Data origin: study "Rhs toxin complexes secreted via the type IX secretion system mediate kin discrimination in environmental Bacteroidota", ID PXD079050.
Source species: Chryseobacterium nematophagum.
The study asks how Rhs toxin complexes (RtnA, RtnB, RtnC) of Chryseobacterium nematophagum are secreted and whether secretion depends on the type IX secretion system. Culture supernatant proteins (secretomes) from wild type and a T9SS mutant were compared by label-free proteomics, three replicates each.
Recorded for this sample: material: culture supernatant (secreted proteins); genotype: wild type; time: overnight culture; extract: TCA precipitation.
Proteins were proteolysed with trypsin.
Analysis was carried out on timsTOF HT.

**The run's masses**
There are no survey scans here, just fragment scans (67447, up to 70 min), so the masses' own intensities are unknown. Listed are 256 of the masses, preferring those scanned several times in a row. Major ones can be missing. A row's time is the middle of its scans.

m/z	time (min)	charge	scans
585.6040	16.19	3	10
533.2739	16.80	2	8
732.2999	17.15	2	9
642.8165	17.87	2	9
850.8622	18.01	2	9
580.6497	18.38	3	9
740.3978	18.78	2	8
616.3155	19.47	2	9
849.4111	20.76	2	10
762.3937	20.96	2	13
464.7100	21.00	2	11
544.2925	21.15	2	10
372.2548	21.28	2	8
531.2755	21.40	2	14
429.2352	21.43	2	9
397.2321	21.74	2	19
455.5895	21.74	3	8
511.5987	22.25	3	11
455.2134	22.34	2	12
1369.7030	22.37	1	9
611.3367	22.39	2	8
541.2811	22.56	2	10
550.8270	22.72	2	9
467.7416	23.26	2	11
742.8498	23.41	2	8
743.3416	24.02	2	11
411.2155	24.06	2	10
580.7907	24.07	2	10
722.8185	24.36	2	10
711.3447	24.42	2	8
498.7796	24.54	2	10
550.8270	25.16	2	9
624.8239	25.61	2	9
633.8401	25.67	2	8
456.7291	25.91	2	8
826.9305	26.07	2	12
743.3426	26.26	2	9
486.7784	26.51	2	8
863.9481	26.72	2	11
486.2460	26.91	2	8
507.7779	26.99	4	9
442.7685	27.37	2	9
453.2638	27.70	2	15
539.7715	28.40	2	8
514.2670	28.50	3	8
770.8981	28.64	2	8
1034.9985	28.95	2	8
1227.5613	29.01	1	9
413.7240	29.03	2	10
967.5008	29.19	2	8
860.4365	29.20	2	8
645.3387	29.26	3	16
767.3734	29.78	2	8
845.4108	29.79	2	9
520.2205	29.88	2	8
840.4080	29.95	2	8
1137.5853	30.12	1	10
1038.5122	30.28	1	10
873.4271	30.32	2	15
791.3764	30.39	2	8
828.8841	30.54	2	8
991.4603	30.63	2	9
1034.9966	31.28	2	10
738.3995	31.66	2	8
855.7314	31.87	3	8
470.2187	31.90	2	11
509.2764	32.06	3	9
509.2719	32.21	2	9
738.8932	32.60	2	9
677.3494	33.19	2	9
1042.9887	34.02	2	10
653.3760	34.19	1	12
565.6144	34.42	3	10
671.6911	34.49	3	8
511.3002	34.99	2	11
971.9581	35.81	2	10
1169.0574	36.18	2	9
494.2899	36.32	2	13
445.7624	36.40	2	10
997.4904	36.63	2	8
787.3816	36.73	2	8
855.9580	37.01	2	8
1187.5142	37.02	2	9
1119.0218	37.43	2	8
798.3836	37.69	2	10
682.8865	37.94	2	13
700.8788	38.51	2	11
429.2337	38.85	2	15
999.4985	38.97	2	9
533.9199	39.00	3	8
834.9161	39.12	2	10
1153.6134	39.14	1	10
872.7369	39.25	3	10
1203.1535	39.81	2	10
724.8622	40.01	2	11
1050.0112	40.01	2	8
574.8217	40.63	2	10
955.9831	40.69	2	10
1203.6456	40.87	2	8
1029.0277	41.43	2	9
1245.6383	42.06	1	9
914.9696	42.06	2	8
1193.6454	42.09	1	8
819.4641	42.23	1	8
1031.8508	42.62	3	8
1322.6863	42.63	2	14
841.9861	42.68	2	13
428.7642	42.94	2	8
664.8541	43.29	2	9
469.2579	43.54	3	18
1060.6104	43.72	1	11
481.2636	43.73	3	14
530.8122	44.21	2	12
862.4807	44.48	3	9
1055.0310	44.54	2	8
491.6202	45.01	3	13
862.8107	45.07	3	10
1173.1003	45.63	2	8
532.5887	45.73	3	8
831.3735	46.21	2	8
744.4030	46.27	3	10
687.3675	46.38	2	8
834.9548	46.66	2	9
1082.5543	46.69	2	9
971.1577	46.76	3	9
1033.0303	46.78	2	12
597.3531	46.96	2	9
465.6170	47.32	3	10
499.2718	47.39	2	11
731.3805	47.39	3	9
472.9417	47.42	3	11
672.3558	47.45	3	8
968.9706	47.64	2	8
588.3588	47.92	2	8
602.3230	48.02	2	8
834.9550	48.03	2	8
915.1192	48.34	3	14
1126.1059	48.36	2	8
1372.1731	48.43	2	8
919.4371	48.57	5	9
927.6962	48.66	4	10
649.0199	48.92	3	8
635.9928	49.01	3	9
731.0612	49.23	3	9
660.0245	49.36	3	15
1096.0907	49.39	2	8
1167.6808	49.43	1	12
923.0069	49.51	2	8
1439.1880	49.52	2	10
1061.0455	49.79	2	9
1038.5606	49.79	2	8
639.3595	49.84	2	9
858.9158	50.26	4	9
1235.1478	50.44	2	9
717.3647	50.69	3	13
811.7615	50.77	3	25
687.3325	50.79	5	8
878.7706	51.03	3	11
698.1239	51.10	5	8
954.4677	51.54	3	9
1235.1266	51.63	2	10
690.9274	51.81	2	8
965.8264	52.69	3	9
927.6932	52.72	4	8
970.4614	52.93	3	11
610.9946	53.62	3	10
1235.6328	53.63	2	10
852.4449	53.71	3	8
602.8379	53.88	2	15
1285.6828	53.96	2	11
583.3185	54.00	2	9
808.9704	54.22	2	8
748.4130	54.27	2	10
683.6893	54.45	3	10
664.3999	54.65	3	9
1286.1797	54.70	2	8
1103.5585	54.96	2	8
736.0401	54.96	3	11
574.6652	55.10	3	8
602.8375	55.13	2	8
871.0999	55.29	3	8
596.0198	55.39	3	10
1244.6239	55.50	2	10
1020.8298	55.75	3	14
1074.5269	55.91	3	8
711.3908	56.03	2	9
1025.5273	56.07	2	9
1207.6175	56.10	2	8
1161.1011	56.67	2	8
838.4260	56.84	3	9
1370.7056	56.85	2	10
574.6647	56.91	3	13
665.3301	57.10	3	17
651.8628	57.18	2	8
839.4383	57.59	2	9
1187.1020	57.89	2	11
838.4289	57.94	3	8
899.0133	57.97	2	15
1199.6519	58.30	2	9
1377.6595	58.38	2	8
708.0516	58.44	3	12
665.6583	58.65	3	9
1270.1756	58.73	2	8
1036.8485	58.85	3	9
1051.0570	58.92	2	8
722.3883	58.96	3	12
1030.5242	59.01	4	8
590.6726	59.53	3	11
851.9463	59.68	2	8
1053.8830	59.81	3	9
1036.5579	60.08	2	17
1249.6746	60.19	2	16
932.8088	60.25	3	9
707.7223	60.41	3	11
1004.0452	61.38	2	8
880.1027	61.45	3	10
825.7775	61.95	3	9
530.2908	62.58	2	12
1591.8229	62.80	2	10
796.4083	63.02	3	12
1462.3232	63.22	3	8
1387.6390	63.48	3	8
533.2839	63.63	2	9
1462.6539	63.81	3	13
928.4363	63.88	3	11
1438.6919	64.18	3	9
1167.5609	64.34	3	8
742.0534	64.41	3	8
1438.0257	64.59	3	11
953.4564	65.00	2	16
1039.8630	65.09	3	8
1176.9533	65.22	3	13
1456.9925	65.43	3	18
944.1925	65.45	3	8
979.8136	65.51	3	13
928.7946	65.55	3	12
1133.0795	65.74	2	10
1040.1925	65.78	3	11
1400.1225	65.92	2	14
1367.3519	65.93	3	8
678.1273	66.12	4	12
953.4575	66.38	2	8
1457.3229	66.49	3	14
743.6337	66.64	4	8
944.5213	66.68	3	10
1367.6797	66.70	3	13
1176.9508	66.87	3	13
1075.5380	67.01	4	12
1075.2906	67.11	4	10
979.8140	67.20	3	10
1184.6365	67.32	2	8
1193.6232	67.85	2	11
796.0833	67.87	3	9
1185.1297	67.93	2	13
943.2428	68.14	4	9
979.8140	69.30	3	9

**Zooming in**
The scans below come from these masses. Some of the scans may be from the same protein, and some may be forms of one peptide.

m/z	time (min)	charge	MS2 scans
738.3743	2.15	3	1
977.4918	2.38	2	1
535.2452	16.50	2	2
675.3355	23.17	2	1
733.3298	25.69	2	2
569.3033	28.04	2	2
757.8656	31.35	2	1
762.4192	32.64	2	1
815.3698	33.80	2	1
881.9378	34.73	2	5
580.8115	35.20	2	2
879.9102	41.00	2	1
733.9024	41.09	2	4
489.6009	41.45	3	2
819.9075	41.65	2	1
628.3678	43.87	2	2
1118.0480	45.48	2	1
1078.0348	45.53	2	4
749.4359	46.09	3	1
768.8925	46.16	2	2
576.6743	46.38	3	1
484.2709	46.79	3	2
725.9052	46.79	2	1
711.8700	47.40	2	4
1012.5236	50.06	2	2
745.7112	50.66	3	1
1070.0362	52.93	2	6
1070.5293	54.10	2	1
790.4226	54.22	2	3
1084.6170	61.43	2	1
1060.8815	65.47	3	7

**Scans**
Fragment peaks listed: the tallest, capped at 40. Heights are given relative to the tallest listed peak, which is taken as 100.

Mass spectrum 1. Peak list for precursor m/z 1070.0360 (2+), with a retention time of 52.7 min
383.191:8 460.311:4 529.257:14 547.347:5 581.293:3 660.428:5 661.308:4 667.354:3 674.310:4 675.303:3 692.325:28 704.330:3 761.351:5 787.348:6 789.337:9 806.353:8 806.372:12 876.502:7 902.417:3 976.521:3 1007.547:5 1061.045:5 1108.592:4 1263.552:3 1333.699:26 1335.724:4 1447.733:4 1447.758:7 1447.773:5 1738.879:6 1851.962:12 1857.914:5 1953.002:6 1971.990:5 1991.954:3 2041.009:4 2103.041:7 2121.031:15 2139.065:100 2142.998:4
Fragment annotation: 383.191 = b4-H2O; 460.311 = y4; 529.257 = b5; 547.347 = y5; 660.428 = y6; 667.354 = y12++; 674.310 = b6-H2O; 675.303 = b6-NH3; 692.325 = b6; 789.337 = b7-NH3; 806.372 = b7; 876.502 = y8; 1007.547 = y9; 1061.045 = precursor-H2O++; 1108.592 = y10; 1263.552 = b11; 1333.699 = y12; 1447.758 = y13; 1738.879 = y15; 1851.962 = y16; 1953.002 = y17; 2139.065 = precursor
Putative peptide: DATLQYNPQTMSELSTLVK - secure
Protein: M13 family peptidase (D1632_14295, A0A3M7L7M8)

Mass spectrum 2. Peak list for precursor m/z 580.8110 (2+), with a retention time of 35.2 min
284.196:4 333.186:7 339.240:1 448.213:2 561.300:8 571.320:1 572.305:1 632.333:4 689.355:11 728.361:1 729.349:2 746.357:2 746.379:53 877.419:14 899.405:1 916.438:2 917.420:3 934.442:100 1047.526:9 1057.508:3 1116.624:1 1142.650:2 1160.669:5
Fragment annotation: 284.196 = b3; 333.186 = y3; 448.213 = y4; 561.300 = y5; 632.333 = y6; 689.355 = y7; 728.361 = y8-H2O; 729.349 = y8-NH3; 746.379 = y8; 877.419 = y9; 916.438 = y10-H2O; 917.420 = y10-NH3; 934.442 = y10; 1047.526 = y11
Putative peptide: IIGMGGALDSAR - secure
Protein: Malate dehydrogenase (D1631_07460, A0A3M7LBH1)

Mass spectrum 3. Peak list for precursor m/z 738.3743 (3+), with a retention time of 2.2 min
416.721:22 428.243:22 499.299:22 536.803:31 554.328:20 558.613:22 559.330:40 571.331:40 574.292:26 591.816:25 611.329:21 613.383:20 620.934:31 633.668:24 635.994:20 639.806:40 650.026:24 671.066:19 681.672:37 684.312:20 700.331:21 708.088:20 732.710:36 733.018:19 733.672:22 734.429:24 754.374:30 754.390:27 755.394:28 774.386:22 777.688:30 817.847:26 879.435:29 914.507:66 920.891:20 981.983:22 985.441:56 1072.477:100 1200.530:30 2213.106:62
Fragment annotation: 559.330 = b5; 754.374 = y6; 914.507 = b10; 985.441 = y8; 1072.477 = y9; 1200.530 = y11; 2213.106 = precursor
Putative peptide: MKVTVVGAGAVGASC(+57.02)AEYIAMK - probable
Protein: Malate dehydrogenase (D1631_07460, A0A3M7LBH1)

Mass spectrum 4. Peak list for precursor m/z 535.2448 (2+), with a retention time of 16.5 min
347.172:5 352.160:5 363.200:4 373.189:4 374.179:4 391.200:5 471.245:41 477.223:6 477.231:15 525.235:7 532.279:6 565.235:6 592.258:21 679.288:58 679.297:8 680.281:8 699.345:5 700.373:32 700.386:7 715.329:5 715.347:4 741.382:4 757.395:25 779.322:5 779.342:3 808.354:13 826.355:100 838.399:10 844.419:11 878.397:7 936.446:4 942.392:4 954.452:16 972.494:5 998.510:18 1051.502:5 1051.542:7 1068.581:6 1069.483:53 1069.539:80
Fragment annotation: 363.200 = a3; 373.189 = b3-H2O; 391.200 = b3; 477.231 = y5; 592.258 = y6; 679.288 = y7; 808.354 = y8-H2O; 826.355 = y8; 936.446 = y9-H2O; 954.452 = y9; 1069.483 = precursor
Putative peptide: DKFSDGSEGK - secure
Protein: M13 family peptidase (D1632_14295, A0A3M7L7M8)

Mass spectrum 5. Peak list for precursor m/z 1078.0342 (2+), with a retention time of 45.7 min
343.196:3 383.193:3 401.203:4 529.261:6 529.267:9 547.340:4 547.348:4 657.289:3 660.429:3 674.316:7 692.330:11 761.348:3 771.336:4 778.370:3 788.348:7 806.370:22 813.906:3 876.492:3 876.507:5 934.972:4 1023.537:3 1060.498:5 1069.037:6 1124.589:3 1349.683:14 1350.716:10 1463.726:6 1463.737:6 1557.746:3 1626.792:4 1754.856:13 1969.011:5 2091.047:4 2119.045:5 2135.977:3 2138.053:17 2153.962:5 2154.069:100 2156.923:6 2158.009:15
Compared with scan 1, this peptide measures about 16.00 Da heavier. The peaks in common include that scan's b5, b6, b7, y5, y6 and y8. Shifted by that mass: scan 1's y9 to 1023.537, y10 to 1124.589, y12 to 1349.683, y13 to 1463.737, y15 to 1754.856.
Fragment annotation: 343.196 = int. TLQ; 383.193 = b4-H2O; 401.203 = b4; 529.261 = b5; 547.348 = y5; 660.429 = y6; 674.316 = b6-H2O; 692.330 = b6; 778.370 = a7; 788.348 = b7-H2O; 806.370 = b7; 813.906 = y14++; 876.507 = y8; 1023.537 = y9; 1069.037 = precursor-H2O++; 1124.589 = y10; 1349.683 = y12; 1463.737 = y13; 1626.792 = y14; 1754.856 = y15; 1969.011 = y17
Putative peptide: DATLQYNPQTM(+15.99)SELSTLVK - secure
Protein: M13 family peptidase (D1632_14295, A0A3M7L7M8)

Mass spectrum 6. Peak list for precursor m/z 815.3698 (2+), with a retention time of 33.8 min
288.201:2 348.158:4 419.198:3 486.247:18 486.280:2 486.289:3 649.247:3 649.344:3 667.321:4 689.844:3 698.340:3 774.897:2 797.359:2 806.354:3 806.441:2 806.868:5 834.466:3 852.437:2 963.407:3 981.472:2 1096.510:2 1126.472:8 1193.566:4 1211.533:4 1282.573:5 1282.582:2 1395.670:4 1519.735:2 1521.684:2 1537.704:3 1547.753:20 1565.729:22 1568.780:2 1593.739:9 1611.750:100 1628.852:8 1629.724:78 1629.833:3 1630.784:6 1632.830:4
Fragment annotation: 486.247 = b4-H2O; 806.354 = precursor-H2O++; 806.868 = precursor-NH3++; 981.472 = b8; 1126.472 = y9; 1629.724 = precursor
Putative peptide: LRM(+15.99)SKMAM(+15.99)EEEDK - outside chance / LRM(+15.99)SKM(+15.99)AMEEEDK - outside chance
Localization is not certain.
Protein: Carboxypeptidase-like regulatory domain-containing protein (D1632_13805, A0A3M7L9G1), if the peptide is right

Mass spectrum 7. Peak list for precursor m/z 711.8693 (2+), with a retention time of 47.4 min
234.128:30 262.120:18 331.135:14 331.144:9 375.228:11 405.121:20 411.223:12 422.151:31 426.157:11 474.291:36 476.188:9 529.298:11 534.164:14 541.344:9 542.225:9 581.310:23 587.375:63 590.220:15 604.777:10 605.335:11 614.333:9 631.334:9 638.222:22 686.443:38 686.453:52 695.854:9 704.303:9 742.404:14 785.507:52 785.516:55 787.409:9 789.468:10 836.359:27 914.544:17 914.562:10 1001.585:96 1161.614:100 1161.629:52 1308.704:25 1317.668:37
Fragment annotation: 262.120 = b2; 375.228 = y3; 405.121 = b3-NH3; 422.151 = b3; 474.291 = y4; 581.310 = y10++; 587.375 = y5; 638.222 = b5; 686.443 = y6; 785.516 = y7; 836.359 = b7; 914.562 = y8; 1001.585 = y9; 1161.614 = y10
Putative peptide: NFC(+57.02)SEVVLVDIK - secure
Protein: Malate dehydrogenase (D1631_07460, A0A3M7LBH1)

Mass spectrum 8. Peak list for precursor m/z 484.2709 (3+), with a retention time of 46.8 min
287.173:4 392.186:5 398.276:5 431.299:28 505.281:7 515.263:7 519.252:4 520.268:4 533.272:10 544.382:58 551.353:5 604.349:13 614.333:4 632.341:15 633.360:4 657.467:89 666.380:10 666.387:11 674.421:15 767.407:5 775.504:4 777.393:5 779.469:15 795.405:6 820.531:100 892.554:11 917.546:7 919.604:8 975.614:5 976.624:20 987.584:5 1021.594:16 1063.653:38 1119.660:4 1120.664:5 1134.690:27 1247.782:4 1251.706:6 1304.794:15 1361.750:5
Fragment annotation: 551.353 = y4; 666.380 = y5; 767.407 = b7-H2O; 779.469 = y6; 892.554 = y7; 1021.594 = y8; 1120.664 = y9; 1251.706 = y10; 1361.750 = y11-H2O
Putative peptide: AQMVELIDYLKK - probable
Protein: M13 family peptidase (D1632_14295, A0A3M7L7M8)

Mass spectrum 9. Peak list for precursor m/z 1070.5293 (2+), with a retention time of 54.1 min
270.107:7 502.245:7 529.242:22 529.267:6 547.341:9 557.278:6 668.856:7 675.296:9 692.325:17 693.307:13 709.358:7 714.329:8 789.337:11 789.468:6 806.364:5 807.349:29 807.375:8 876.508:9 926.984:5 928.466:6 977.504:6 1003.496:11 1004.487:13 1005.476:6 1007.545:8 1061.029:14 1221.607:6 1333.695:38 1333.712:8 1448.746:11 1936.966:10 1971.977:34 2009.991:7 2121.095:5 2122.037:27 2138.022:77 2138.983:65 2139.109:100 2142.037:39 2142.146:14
Compared with scan 1, this peptide measures about 0.99 Da heavier. The peaks in common include that scan's b5, b6, y5, y8, y9 and y12. Shifted by that mass: that scan's b7 to 807.349, y13 to 1448.746.
Fragment annotation: 270.107 = b3-H2O; 529.267 = b5; 547.341 = y5; 675.296 = b6-NH3; 692.325 = b6; 789.337 = b7-H2O; 789.468 = y7; 807.349 = b7; 876.508 = y8; 926.984 = y16++; 977.504 = y17++; 1004.487 = y18-NH3++; 1007.545 = y9; 1333.695 = y12; 1448.746 = y13; 1936.966 = y17-NH3
Putative peptide: DATLQYN(+0.98)PQTMSELSTLVK - probable
Protein: M13 family peptidase (D1632_14295, A0A3M7L7M8)

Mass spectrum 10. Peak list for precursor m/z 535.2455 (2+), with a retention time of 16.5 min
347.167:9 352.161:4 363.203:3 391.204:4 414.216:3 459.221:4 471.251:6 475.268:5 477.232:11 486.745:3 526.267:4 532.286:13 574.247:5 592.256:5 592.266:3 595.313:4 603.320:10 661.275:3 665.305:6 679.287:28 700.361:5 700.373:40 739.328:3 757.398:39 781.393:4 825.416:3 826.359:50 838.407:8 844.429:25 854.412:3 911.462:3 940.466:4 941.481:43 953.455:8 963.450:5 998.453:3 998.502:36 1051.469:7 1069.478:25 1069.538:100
The same precursor as scan 4 and at about the same time. Shared peaks include scan 4's b3, y5, y6, y7 and y8.
Fragment annotation: 363.203 = a3; 391.204 = b3; 459.221 = y5-H2O; 477.232 = y5; 574.247 = y6-H2O; 592.256 = y6; 661.275 = y7-H2O; 679.287 = y7; 826.359 = y8; 1069.478 = precursor
Putative peptide: DKFSDGSEGK - probable
Protein: M13 family peptidase (D1632_14295, A0A3M7L7M8)

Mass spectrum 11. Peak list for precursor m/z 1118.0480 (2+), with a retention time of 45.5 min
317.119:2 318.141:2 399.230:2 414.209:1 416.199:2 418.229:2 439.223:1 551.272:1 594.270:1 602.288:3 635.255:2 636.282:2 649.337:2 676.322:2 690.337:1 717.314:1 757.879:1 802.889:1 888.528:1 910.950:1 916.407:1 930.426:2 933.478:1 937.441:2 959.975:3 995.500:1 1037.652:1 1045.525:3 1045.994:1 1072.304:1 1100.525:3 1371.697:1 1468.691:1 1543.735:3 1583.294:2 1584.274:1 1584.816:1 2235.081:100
Fragment annotation: 416.199 = b4; 439.223 = y3; 602.288 = y4; 717.314 = y5; 930.426 = y7; 959.975 = y17++; 995.500 = y18++; 1100.525 = y9; 1371.697 = y12; 1468.691 = y13-H2O; 1543.735 = y14; 2235.081 = precursor
Putative peptide: MNAVYLGDASLGLGRDYYQ(+0.98)K - probable
Protein: M13 family peptidase (D1632_14295, A0A3M7L7M8)

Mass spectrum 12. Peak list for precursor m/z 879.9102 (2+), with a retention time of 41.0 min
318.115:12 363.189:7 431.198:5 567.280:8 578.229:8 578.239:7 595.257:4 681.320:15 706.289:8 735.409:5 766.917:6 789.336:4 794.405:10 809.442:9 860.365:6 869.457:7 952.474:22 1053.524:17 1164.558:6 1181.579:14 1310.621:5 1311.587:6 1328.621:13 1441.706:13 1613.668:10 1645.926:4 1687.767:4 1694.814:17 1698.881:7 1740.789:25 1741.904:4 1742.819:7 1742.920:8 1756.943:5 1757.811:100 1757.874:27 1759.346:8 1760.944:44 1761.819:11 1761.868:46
Fragment annotation: 318.115 = b3; 363.189 = y3; 431.198 = b4; 567.280 = y5; 578.229 = b5; 681.320 = y6; 706.289 = b6; 789.336 = b7-H2O; 794.405 = y7; 860.365 = b8-H2O; 952.474 = y9; 1053.524 = y10; 1164.558 = y11-NH3; 1181.579 = y11; 1310.621 = y12-H2O; 1311.587 = y12-NH3; 1328.621 = y12; 1441.706 = y13; 1687.767 = y15
Putative peptide: AMDLM(+15.99)QTASLNGFDTK - secure
Protein: Malate dehydrogenase (D1631_07460, A0A3M7LBH1)

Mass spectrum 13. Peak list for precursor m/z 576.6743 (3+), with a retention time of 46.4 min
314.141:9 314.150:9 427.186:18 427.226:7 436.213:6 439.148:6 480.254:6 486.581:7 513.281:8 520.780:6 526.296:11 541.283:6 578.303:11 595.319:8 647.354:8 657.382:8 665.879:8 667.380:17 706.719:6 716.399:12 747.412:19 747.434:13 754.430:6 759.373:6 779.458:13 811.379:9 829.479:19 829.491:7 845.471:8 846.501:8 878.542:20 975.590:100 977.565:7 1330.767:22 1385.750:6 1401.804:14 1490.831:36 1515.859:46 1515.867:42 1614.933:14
Fragment annotation: 427.226 = int. AQNL; 526.296 = b5; 657.382 = y11-NH3++; 665.879 = y11++; 716.399 = int. PVIKDY; 779.458 = y6; 878.542 = y7; 975.590 = y8; 1330.767 = y11; 1401.804 = y12; 1515.859 = y13; 1614.933 = y14
Putative peptide: LVNAQNLPVIKDYLK - secure
Protein: M13 family peptidase (D1632_14295, A0A3M7L7M8)

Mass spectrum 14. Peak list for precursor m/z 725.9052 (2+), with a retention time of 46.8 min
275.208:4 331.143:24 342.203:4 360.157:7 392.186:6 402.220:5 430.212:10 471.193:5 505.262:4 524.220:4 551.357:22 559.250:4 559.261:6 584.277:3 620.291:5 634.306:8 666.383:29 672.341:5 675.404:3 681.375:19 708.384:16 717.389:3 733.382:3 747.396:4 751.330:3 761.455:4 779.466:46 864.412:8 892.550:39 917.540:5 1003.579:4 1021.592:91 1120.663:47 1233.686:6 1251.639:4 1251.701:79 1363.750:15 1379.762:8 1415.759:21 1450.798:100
Same neutral mass as scan 8, in a different charge state and at about the same time. Recurring here: scan 8's y4, y5, y6, y7, y8, y9 and y10.
Fragment annotation: 275.208 = y2; 331.143 = b3; 342.203 = int. VEL; 360.157 = int. MVE; 402.220 = a4; 430.212 = b4; 505.262 = int. LIDY; 551.357 = y4; 559.250 = b5; 666.383 = y5; 672.341 = b6; 681.375 = y11-H2O++; 717.389 = precursor-NH3++; 761.455 = y6-H2O; 779.466 = y6; 892.550 = y7; 1003.579 = y8-H2O; 1021.592 = y8; 1120.663 = y9; 1233.686 = y10-H2O; 1251.701 = y10; 1379.762 = y11; 1450.798 = precursor
Putative peptide: AQMVELIDYLKK - secure
Protein: M13 family peptidase (D1632_14295, A0A3M7L7M8)

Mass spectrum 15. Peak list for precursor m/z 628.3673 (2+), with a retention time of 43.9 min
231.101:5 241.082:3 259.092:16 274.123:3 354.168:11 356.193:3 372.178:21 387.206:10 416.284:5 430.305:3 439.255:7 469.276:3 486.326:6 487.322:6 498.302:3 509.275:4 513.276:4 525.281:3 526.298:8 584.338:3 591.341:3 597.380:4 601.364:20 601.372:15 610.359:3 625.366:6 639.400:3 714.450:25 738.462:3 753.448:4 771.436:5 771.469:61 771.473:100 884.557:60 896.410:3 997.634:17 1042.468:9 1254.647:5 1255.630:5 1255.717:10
Fragment annotation: 231.101 = a2; 241.082 = b2-H2O; 259.092 = b2; 354.168 = b3-H2O; 356.193 = int. GINA; 372.178 = b3; 416.284 = y4; 487.322 = y5; 584.338 = y6-NH3; 601.364 = y6; 714.450 = y7; 771.473 = y8; 884.557 = y9; 997.634 = y10; 1255.717 = precursor
Putative peptide: EELIGINAGIVK - secure
Protein: Malate dehydrogenase (D1631_07460, A0A3M7LBH1)

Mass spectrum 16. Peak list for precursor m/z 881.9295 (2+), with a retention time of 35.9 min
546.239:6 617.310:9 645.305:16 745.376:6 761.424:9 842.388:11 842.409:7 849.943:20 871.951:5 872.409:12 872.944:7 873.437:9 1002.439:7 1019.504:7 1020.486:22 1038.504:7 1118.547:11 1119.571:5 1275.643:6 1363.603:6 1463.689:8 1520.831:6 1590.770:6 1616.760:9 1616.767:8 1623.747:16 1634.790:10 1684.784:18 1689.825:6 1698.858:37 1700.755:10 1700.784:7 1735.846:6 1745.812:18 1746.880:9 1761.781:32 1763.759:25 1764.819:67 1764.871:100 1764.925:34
Fragment annotation: 761.424 = b6; 1002.439 = y8; 1616.760 = b13
Putative peptide: KIQDLYATYM(+15.99)NMQK - outside chance / KIQDLYATYMNM(+15.99)QK - outside chance
Localization is not certain.
Protein: M13 family peptidase (D1632_14295, A0A3M7L7M8), if the peptide is right

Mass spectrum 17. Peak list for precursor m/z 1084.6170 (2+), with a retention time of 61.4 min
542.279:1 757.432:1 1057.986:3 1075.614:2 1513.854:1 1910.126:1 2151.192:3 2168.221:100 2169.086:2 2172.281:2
Fragment annotation: 542.279 = b5; 757.432 = y14++; 1075.614 = precursor-H2O++; 1513.854 = y14; 1910.126 = y18; 2168.221 = precursor
Putative peptide: EELIGINAGIVKEVTENLVK - uncertain
Protein: Malate dehydrogenase (D1631_07460, A0A3M7LBH1), if the peptide is right

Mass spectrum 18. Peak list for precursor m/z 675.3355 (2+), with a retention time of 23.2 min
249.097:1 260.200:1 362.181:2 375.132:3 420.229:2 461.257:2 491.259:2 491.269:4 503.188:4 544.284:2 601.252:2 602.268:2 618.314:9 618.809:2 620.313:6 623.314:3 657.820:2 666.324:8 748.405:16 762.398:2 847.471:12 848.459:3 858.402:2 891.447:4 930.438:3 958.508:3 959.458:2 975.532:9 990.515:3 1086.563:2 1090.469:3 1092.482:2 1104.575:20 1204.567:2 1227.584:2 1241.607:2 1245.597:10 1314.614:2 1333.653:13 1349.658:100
Fragment annotation: 260.200 = y2; 375.132 = b3; 420.229 = y3; 491.269 = y4; 503.188 = b4; 544.284 = y9-NH3++; 602.268 = b5; 618.314 = y10++; 620.313 = y5; 666.324 = precursor-H2O++; 748.405 = y6; 847.471 = y7; 930.438 = b8; 958.508 = y8-NH3; 975.532 = y8; 1086.563 = y9-H2O; 1090.469 = b9; 1104.575 = y9; 1349.658 = precursor
Putative peptide: NMEQVKEAC(+57.02)IK - secure
Protein: DUF47 domain-containing protein (D1631_14760, A0A3M7LBC6)

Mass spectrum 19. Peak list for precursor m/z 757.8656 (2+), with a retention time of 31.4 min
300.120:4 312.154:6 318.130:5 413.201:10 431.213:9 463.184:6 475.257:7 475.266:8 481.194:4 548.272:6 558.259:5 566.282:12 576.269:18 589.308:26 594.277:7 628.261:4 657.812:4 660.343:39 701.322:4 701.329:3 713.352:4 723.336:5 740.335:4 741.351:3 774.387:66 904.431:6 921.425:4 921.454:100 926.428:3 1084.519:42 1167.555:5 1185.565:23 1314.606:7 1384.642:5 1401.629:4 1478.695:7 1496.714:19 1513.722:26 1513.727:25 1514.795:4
Fragment annotation: 300.120 = int. SET-H2O; 312.154 = b3-H2O; 318.130 = int. SET; 413.201 = b4-H2O; 431.213 = b4; 475.266 = y5; 481.194 = int. SETY; 566.282 = a5; 576.269 = b5-H2O; 589.308 = y6; 594.277 = b5; 657.812 = y12++; 660.343 = y7; 701.322 = y13++; 713.352 = a6; 723.336 = b6-H2O; 741.351 = b6; 774.387 = y8; 904.431 = y9-NH3; 921.454 = y9; 926.428 = b8; 1084.519 = y10; 1167.555 = y11-H2O; 1185.565 = y11; 1314.606 = y12; 1401.629 = y13
Putative peptide: LSETYFNANSAAAR - secure
Protein: Uncharacterized protein (D1632_12245, A0A3M7L6N4)

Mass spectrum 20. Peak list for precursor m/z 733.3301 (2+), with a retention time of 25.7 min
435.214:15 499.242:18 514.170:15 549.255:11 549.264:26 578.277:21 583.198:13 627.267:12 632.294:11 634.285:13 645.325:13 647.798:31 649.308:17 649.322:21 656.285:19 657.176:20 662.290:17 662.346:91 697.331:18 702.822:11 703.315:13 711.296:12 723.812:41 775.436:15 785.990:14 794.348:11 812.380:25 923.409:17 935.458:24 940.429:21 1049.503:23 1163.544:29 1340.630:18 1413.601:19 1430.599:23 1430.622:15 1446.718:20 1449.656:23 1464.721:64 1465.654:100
Fragment annotation: 435.214 = y4; 514.170 = b5-NH3; 549.264 = y5; 645.325 = y6-NH3; 647.798 = y11++; 662.346 = y6; 775.436 = y7; 935.458 = y8; 1049.503 = y9; 1163.544 = y10; 1465.654 = precursor
Putative peptide: GNMNNC(+57.02)ILNNSSK - secure
Protein: Uncharacterized protein (D1632_12245, A0A3M7L6N4)

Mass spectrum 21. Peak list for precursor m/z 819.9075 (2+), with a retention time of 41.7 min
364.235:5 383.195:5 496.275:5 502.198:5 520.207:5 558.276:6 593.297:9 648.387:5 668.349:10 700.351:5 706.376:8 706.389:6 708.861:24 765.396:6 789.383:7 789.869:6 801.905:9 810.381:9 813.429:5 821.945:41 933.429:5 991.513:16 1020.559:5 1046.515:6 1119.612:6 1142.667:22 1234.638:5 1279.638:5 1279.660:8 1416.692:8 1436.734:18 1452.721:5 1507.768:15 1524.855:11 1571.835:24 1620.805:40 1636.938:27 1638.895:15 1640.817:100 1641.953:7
Fragment annotation: 502.198 = b5-H2O; 520.207 = b5; 558.276 = b11-H2O++; 593.297 = y5; 668.349 = y12++; 706.376 = y6; 933.429 = b9; 991.513 = y9; 1046.515 = b10; 1119.612 = y10; 1234.638 = y11; 1436.734 = y13; 1507.768 = y14
Putative peptide: MATTDKGLDISLMDK - secure
Protein: M13 family peptidase (D1632_14295, A0A3M7L7M8)

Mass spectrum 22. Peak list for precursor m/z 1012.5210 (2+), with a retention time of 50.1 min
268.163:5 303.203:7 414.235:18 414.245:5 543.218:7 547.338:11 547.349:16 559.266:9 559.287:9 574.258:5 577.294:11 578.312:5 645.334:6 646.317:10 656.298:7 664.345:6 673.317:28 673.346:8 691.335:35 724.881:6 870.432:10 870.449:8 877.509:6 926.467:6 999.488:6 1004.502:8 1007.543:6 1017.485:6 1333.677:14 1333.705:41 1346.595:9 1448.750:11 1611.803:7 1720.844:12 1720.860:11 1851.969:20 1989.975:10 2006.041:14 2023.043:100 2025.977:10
Against scan 1, this peptide measures about 115.03 Da lighter. Shared peaks include that scan's y5, y9, y12 and y16. Moved by the same mass: that scan's b5 to 414.235 (b4 here), b6 to 577.294 (b5 here), b7 to 691.335 (b6 here).
Fragment annotation: 268.163 = b3-H2O; 414.235 = b4; 547.349 = y5; 559.287 = b5-H2O; 577.294 = b5; 691.335 = b6; 926.467 = y16++; 999.488 = b9-H2O; 1007.543 = y9; 1017.485 = b9; 1333.705 = y12; 1346.595 = b12-H2O; 1720.860 = y15-H2O; 1851.969 = y16
Putative peptide: ATLQYNPQTMSELSTLVK - probable
Protein: M13 family peptidase (D1632_14295, A0A3M7L7M8)

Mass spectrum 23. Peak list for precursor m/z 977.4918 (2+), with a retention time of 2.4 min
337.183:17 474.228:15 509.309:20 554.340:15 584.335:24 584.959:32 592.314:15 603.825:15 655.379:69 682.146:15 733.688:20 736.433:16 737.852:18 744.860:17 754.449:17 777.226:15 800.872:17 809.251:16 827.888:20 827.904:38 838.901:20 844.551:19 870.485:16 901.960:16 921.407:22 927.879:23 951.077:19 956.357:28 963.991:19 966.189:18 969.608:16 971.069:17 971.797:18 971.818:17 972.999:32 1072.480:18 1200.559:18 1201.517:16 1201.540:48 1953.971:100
Fragment annotation: 509.309 = b6-H2O; 584.335 = b7; 655.379 = b8; 736.433 = b9-H2O; 754.449 = b9; 827.904 = y17++; 1072.480 = y9; 1200.559 = y11
Putative peptide: VTVVGAGAVGASC(+57.02)AEYIAMK - probable
Protein: Malate dehydrogenase (D1631_07460, A0A3M7LBH1)

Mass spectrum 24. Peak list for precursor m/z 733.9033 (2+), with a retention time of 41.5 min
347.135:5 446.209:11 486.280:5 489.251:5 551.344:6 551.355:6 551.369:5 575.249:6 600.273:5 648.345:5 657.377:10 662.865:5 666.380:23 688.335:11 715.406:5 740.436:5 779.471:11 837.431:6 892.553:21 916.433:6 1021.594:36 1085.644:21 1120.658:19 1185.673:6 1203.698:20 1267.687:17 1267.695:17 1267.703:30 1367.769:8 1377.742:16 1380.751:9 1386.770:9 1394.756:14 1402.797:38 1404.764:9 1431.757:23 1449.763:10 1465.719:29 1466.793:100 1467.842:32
Against scan 14, the neutral mass is about 16.00 Da heavier. Recurring here: that scan's y4, y5, y6, y7, y8 and y9. Shifted by that mass: that scan's b3 to 347.135, b4 to 446.209, b5 to 575.249, b6 to 688.335, y10 to 1267.695.
Fragment annotation: 347.135 = b3; 446.209 = b4; 551.355 = y4; 575.249 = b5; 666.380 = y5; 688.335 = b6; 779.471 = y6; 892.553 = y7; 916.433 = b8; 1021.594 = y8; 1120.658 = y9; 1203.698 = y10-CH4SO; 1267.695 = y10; 1377.742 = y11-H2O; 1466.793 = precursor
Putative peptide: AQM(+15.99)VELIDYLKK - secure
Protein: M13 family peptidase (D1632_14295, A0A3M7L7M8)

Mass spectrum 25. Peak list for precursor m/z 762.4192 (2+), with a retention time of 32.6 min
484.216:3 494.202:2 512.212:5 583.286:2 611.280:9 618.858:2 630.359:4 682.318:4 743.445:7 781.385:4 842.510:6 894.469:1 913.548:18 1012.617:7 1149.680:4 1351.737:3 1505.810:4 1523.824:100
Fragment annotation: 484.216 = a5; 494.202 = b5-H2O; 512.212 = b5; 583.286 = a6; 611.280 = b6; 618.858 = y12++; 630.359 = y6; 682.318 = b7; 743.445 = y7; 781.385 = b8; 842.510 = y8; 894.469 = b9; 913.548 = y9; 1012.617 = y10; 1149.680 = y11; 1351.737 = y13; 1523.824 = precursor
Putative peptide: TADSHVAVITSGIPR - secure
Protein: Malate dehydrogenase (D1631_07460, A0A3M7LBH1)

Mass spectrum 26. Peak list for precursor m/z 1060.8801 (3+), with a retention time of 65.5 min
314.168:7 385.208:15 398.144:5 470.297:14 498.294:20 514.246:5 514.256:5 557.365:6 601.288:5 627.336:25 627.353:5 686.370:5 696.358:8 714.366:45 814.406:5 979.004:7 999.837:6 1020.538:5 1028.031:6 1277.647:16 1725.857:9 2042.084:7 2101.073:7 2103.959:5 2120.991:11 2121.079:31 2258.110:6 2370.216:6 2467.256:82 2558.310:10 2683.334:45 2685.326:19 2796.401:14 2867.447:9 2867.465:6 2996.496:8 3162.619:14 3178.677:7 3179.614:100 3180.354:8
Fragment annotation: 314.168 = b3; 385.208 = b4; 470.297 = a5; 498.294 = b5; 557.365 = y5; 627.336 = b6; 686.370 = a7; 696.358 = b7-H2O; 714.366 = b7; 1028.031 = y20++; 1277.647 = y25++; 2370.216 = y23; 2467.256 = y24; 2683.334 = y26; 2796.401 = y27; 2867.447 = y28; 2996.496 = y29
Putative peptide: LAEALESPISDVDGMVIAAHSDTGMLPLLSK - probable
Protein: Malate dehydrogenase (D1631_07460, A0A3M7LBH1)

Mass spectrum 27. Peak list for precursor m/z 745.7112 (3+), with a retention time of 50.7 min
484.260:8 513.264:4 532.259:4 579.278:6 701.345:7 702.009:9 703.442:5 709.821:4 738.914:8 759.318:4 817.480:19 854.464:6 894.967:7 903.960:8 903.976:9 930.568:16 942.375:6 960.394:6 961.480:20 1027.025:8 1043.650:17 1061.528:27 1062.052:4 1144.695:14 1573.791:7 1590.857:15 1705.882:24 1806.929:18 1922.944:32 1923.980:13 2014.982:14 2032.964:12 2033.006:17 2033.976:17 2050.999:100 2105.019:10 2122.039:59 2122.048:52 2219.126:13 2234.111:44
Fragment annotation: 703.442 = y6; 738.914 = y13++; 759.318 = b7; 817.480 = y7; 894.967 = y16-H2O++; 930.568 = y8; 942.375 = b9-H2O; 960.394 = b9; 961.480 = y17++; 1043.650 = y9; 1061.528 = y19++; 1144.695 = y10; 1590.857 = y14; 1705.882 = y15; 1806.929 = y16; 2033.006 = y18-H2O; 2033.976 = y18-NH3; 2050.999 = y18; 2105.019 = y19-NH3; 2122.039 = y19
Putative peptide: LAEDTDNNSMTILNSLLKDK - secure
Protein: M13 family peptidase (D1632_14295, A0A3M7L7M8)

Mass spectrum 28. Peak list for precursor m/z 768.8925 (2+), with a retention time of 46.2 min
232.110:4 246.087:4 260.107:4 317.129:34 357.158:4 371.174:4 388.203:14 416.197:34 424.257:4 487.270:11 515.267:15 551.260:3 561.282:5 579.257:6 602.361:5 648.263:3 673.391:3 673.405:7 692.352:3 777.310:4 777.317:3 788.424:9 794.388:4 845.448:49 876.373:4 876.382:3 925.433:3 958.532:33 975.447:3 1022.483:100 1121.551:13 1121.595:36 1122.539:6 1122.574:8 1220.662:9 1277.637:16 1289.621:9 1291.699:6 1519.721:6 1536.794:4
Fragment annotation: 246.087 = b2; 317.129 = b3; 388.203 = a4; 416.197 = b4; 579.257 = b5; 602.361 = y6; 673.405 = y7; 692.352 = b6; 788.424 = y8; 845.448 = y9; 958.532 = y10; 1121.595 = y11; 1220.662 = y12; 1291.699 = y13
Putative peptide: MNAVYLGDASLGLGR - secure
Protein: M13 family peptidase (D1632_14295, A0A3M7L7M8)

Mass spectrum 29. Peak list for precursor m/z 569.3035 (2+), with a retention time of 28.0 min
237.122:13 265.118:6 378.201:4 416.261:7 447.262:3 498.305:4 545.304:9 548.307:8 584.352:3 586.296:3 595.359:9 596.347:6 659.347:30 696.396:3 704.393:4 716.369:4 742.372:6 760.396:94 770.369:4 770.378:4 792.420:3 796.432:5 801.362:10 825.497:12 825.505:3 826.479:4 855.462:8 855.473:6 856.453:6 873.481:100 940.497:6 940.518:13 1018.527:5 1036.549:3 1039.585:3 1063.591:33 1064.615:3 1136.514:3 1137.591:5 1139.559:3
Fragment annotation: 237.122 = a2; 265.118 = b2; 378.201 = b3; 416.261 = y3; 545.304 = y4; 659.347 = y5; 760.396 = y6; 855.473 = y7-H2O; 856.453 = y7-NH3; 873.481 = y7; 1018.527 = y8-H2O; 1036.549 = y8; 1137.591 = precursor
Putative peptide: TYLTNEQIR - secure
Protein: M13 family peptidase (D1632_14295, A0A3M7L7M8)

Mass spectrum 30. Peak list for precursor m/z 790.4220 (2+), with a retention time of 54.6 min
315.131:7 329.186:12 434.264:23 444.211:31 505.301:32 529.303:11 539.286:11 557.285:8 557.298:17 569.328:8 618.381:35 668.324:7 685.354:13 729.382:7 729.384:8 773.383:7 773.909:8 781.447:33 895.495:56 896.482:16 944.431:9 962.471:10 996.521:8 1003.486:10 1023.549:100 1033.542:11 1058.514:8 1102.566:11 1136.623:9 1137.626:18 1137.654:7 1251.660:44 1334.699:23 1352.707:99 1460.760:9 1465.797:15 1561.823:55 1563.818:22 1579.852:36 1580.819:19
Fragment annotation: 329.186 = b3; 434.264 = y4; 444.211 = b4; 505.301 = y5; 529.303 = a5; 539.286 = b5-H2O; 557.298 = b5; 618.381 = y6; 668.324 = b6-NH3; 685.354 = b6; 781.447 = y7; 895.495 = y8; 962.471 = b8; 1023.549 = y9; 1058.514 = b9-NH3; 1136.623 = y10; 1251.660 = y11; 1334.699 = y12-H2O; 1352.707 = y12; 1465.797 = y13
Putative peptide: NLTDLQNYLASVTK - secure
Protein: M13 family peptidase (D1632_14295, A0A3M7L7M8)

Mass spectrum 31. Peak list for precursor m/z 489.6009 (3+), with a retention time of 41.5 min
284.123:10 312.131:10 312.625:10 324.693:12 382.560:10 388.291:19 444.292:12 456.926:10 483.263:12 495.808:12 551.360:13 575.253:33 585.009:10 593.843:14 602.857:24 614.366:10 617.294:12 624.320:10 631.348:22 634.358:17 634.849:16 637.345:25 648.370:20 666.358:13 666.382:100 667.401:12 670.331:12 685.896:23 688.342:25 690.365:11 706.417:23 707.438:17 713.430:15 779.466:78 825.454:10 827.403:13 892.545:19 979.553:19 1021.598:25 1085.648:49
Same neutral mass as scan 24, at another charge and at about the same time. Shared peaks include that scan's b5, b6, y4, y5, y6, y7 and y8.
Fragment annotation: 324.693 = y5-H2O++; 388.291 = y3; 551.360 = y4; 575.253 = b5; 634.358 = y10++; 648.370 = y5-H2O; 666.382 = y5; 670.331 = b6-H2O; 688.342 = b6; 779.466 = y6; 892.545 = y7; 1021.598 = y8
Putative peptide: AQM(+15.99)VELIDYLKK - secure
Protein: M13 family peptidase (D1632_14295, A0A3M7L7M8)

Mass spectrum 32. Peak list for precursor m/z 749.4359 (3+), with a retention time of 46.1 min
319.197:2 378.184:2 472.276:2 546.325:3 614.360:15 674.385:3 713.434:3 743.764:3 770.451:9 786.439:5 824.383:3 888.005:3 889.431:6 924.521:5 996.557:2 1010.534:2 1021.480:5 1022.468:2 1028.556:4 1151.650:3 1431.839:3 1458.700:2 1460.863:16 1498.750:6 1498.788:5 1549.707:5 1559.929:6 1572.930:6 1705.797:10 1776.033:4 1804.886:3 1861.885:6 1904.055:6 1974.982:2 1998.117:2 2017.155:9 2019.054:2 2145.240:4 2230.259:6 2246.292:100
Fragment annotation: 319.197 = y3; 472.276 = b4; 546.325 = y5; 674.385 = y6; 743.764 = precursor-NH3+++; 770.451 = y7-NH3; 786.439 = b7; 888.005 = y16++; 924.521 = y8; 996.557 = b9; 1151.650 = y10; 1460.863 = y13; 1559.929 = y14; 1572.930 = b14; 1904.055 = y17; 2017.155 = y18; 2145.240 = y19; 2246.292 = precursor
Putative peptide: TKIENTVPLVVQHLQNIATK - secure
Protein: Uncharacterized protein (D1632_12245, A0A3M7L6N4)

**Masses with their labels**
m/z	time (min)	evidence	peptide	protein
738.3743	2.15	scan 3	MKVTVVGAGAVGASC(+57.02)AEYIAMK	Malate dehydrogenase (A0A3M7LBH1)
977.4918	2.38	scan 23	VTVVGAGAVGASC(+57.02)AEYIAMK	Malate dehydrogenase (A0A3M7LBH1)
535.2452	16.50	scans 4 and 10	DKFSDGSEGK	M13 family peptidase (A0A3M7L7M8)
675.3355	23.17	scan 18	NMEQVKEAC(+57.02)IK	DUF47 domain-containing protein (A0A3M7LBC6)
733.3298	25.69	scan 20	GNMNNC(+57.02)ILNNSSK	Uncharacterized protein (A0A3M7L6N4)
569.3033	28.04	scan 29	TYLTNEQIR	M13 family peptidase (A0A3M7L7M8)
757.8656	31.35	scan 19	LSETYFNANSAAAR	Uncharacterized protein (A0A3M7L6N4)
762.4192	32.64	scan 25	TADSHVAVITSGIPR	Malate dehydrogenase (A0A3M7LBH1)
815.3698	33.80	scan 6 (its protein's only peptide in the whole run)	LRM(+15.99)SKMAM(+15.99)EEEDK (only a guess)	Carboxypeptidase-like regulatory domain-containing protein (A0A3M7L9G1), if the peptide is right (rests on one peptide)
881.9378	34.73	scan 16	KIQDLYATYM(+15.99)NMQK (only a guess)	M13 family peptidase (A0A3M7L7M8), if the peptide is right
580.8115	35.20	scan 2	IIGMGGALDSAR	Malate dehydrogenase (A0A3M7LBH1)
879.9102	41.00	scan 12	AMDLM(+15.99)QTASLNGFDTK	Malate dehydrogenase (A0A3M7LBH1)
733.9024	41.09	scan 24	AQM(+15.99)VELIDYLKK	M13 family peptidase (A0A3M7L7M8)
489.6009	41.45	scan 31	AQM(+15.99)VELIDYLKK	M13 family peptidase (A0A3M7L7M8)
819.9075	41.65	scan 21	MATTDKGLDISLMDK	M13 family peptidase (A0A3M7L7M8)
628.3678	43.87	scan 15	EELIGINAGIVK	Malate dehydrogenase (A0A3M7LBH1)
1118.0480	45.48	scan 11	MNAVYLGDASLGLGRDYYQ(+0.98)K	M13 family peptidase (A0A3M7L7M8)
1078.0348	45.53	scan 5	DATLQYNPQTM(+15.99)SELSTLVK	M13 family peptidase (A0A3M7L7M8)
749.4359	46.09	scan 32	TKIENTVPLVVQHLQNIATK	Uncharacterized protein (A0A3M7L6N4)
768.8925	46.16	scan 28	MNAVYLGDASLGLGR	M13 family peptidase (A0A3M7L7M8)
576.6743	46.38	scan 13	LVNAQNLPVIKDYLK	M13 family peptidase (A0A3M7L7M8)
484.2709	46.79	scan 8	AQMVELIDYLKK	M13 family peptidase (A0A3M7L7M8)
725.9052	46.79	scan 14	AQMVELIDYLKK	M13 family peptidase (A0A3M7L7M8)
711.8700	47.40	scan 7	NFC(+57.02)SEVVLVDIK	Malate dehydrogenase (A0A3M7LBH1)
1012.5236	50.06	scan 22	ATLQYNPQTMSELSTLVK	M13 family peptidase (A0A3M7L7M8)
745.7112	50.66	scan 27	LAEDTDNNSMTILNSLLKDK	M13 family peptidase (A0A3M7L7M8)
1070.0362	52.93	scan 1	DATLQYNPQTMSELSTLVK	M13 family peptidase (A0A3M7L7M8)
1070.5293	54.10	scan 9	DATLQYN(+0.98)PQTMSELSTLVK	M13 family peptidase (A0A3M7L7M8)
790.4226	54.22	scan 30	NLTDLQNYLASVTK	M13 family peptidase (A0A3M7L7M8)
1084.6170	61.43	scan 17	EELIGINAGIVKEVTENLVK (uncertain)	Malate dehydrogenase (A0A3M7LBH1), if the peptide is right
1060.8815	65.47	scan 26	LAEALESPISDVDGMVIAAHSDTGMLPLLSK	Malate dehydrogenase (A0A3M7LBH1)

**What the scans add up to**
- Scans 1, 4, 5, 8, 9, 10, 11, 13, 14, 21, 22, 24, 27, 28, 29, 30 and 31: 11 peptides of M13 family peptidase (D1632_14295, A0A3M7L7M8). These scans cover residues 31-45, 80-107, 142-155, 175-194, 239-266, 298-312 and 379-390 of its 685 residues. Scan 16 may belong here too.
- Scans 2, 3, 7, 12, 15, 23, 25 and 26: 8 peptides of Malate dehydrogenase (D1631_07460, A0A3M7LBH1). These scans cover residues 1-34, 42-57, 68-82, 89-100, 140-151 and 156-186 of its 308 residues. Scan 17 may belong here too.
- Scans 19, 20 and 32: 3 peptides of Uncharacterized protein (D1632_12245, A0A3M7L6N4). These scans cover residues 38-57, 87-99 and 152-165 of its 193 residues.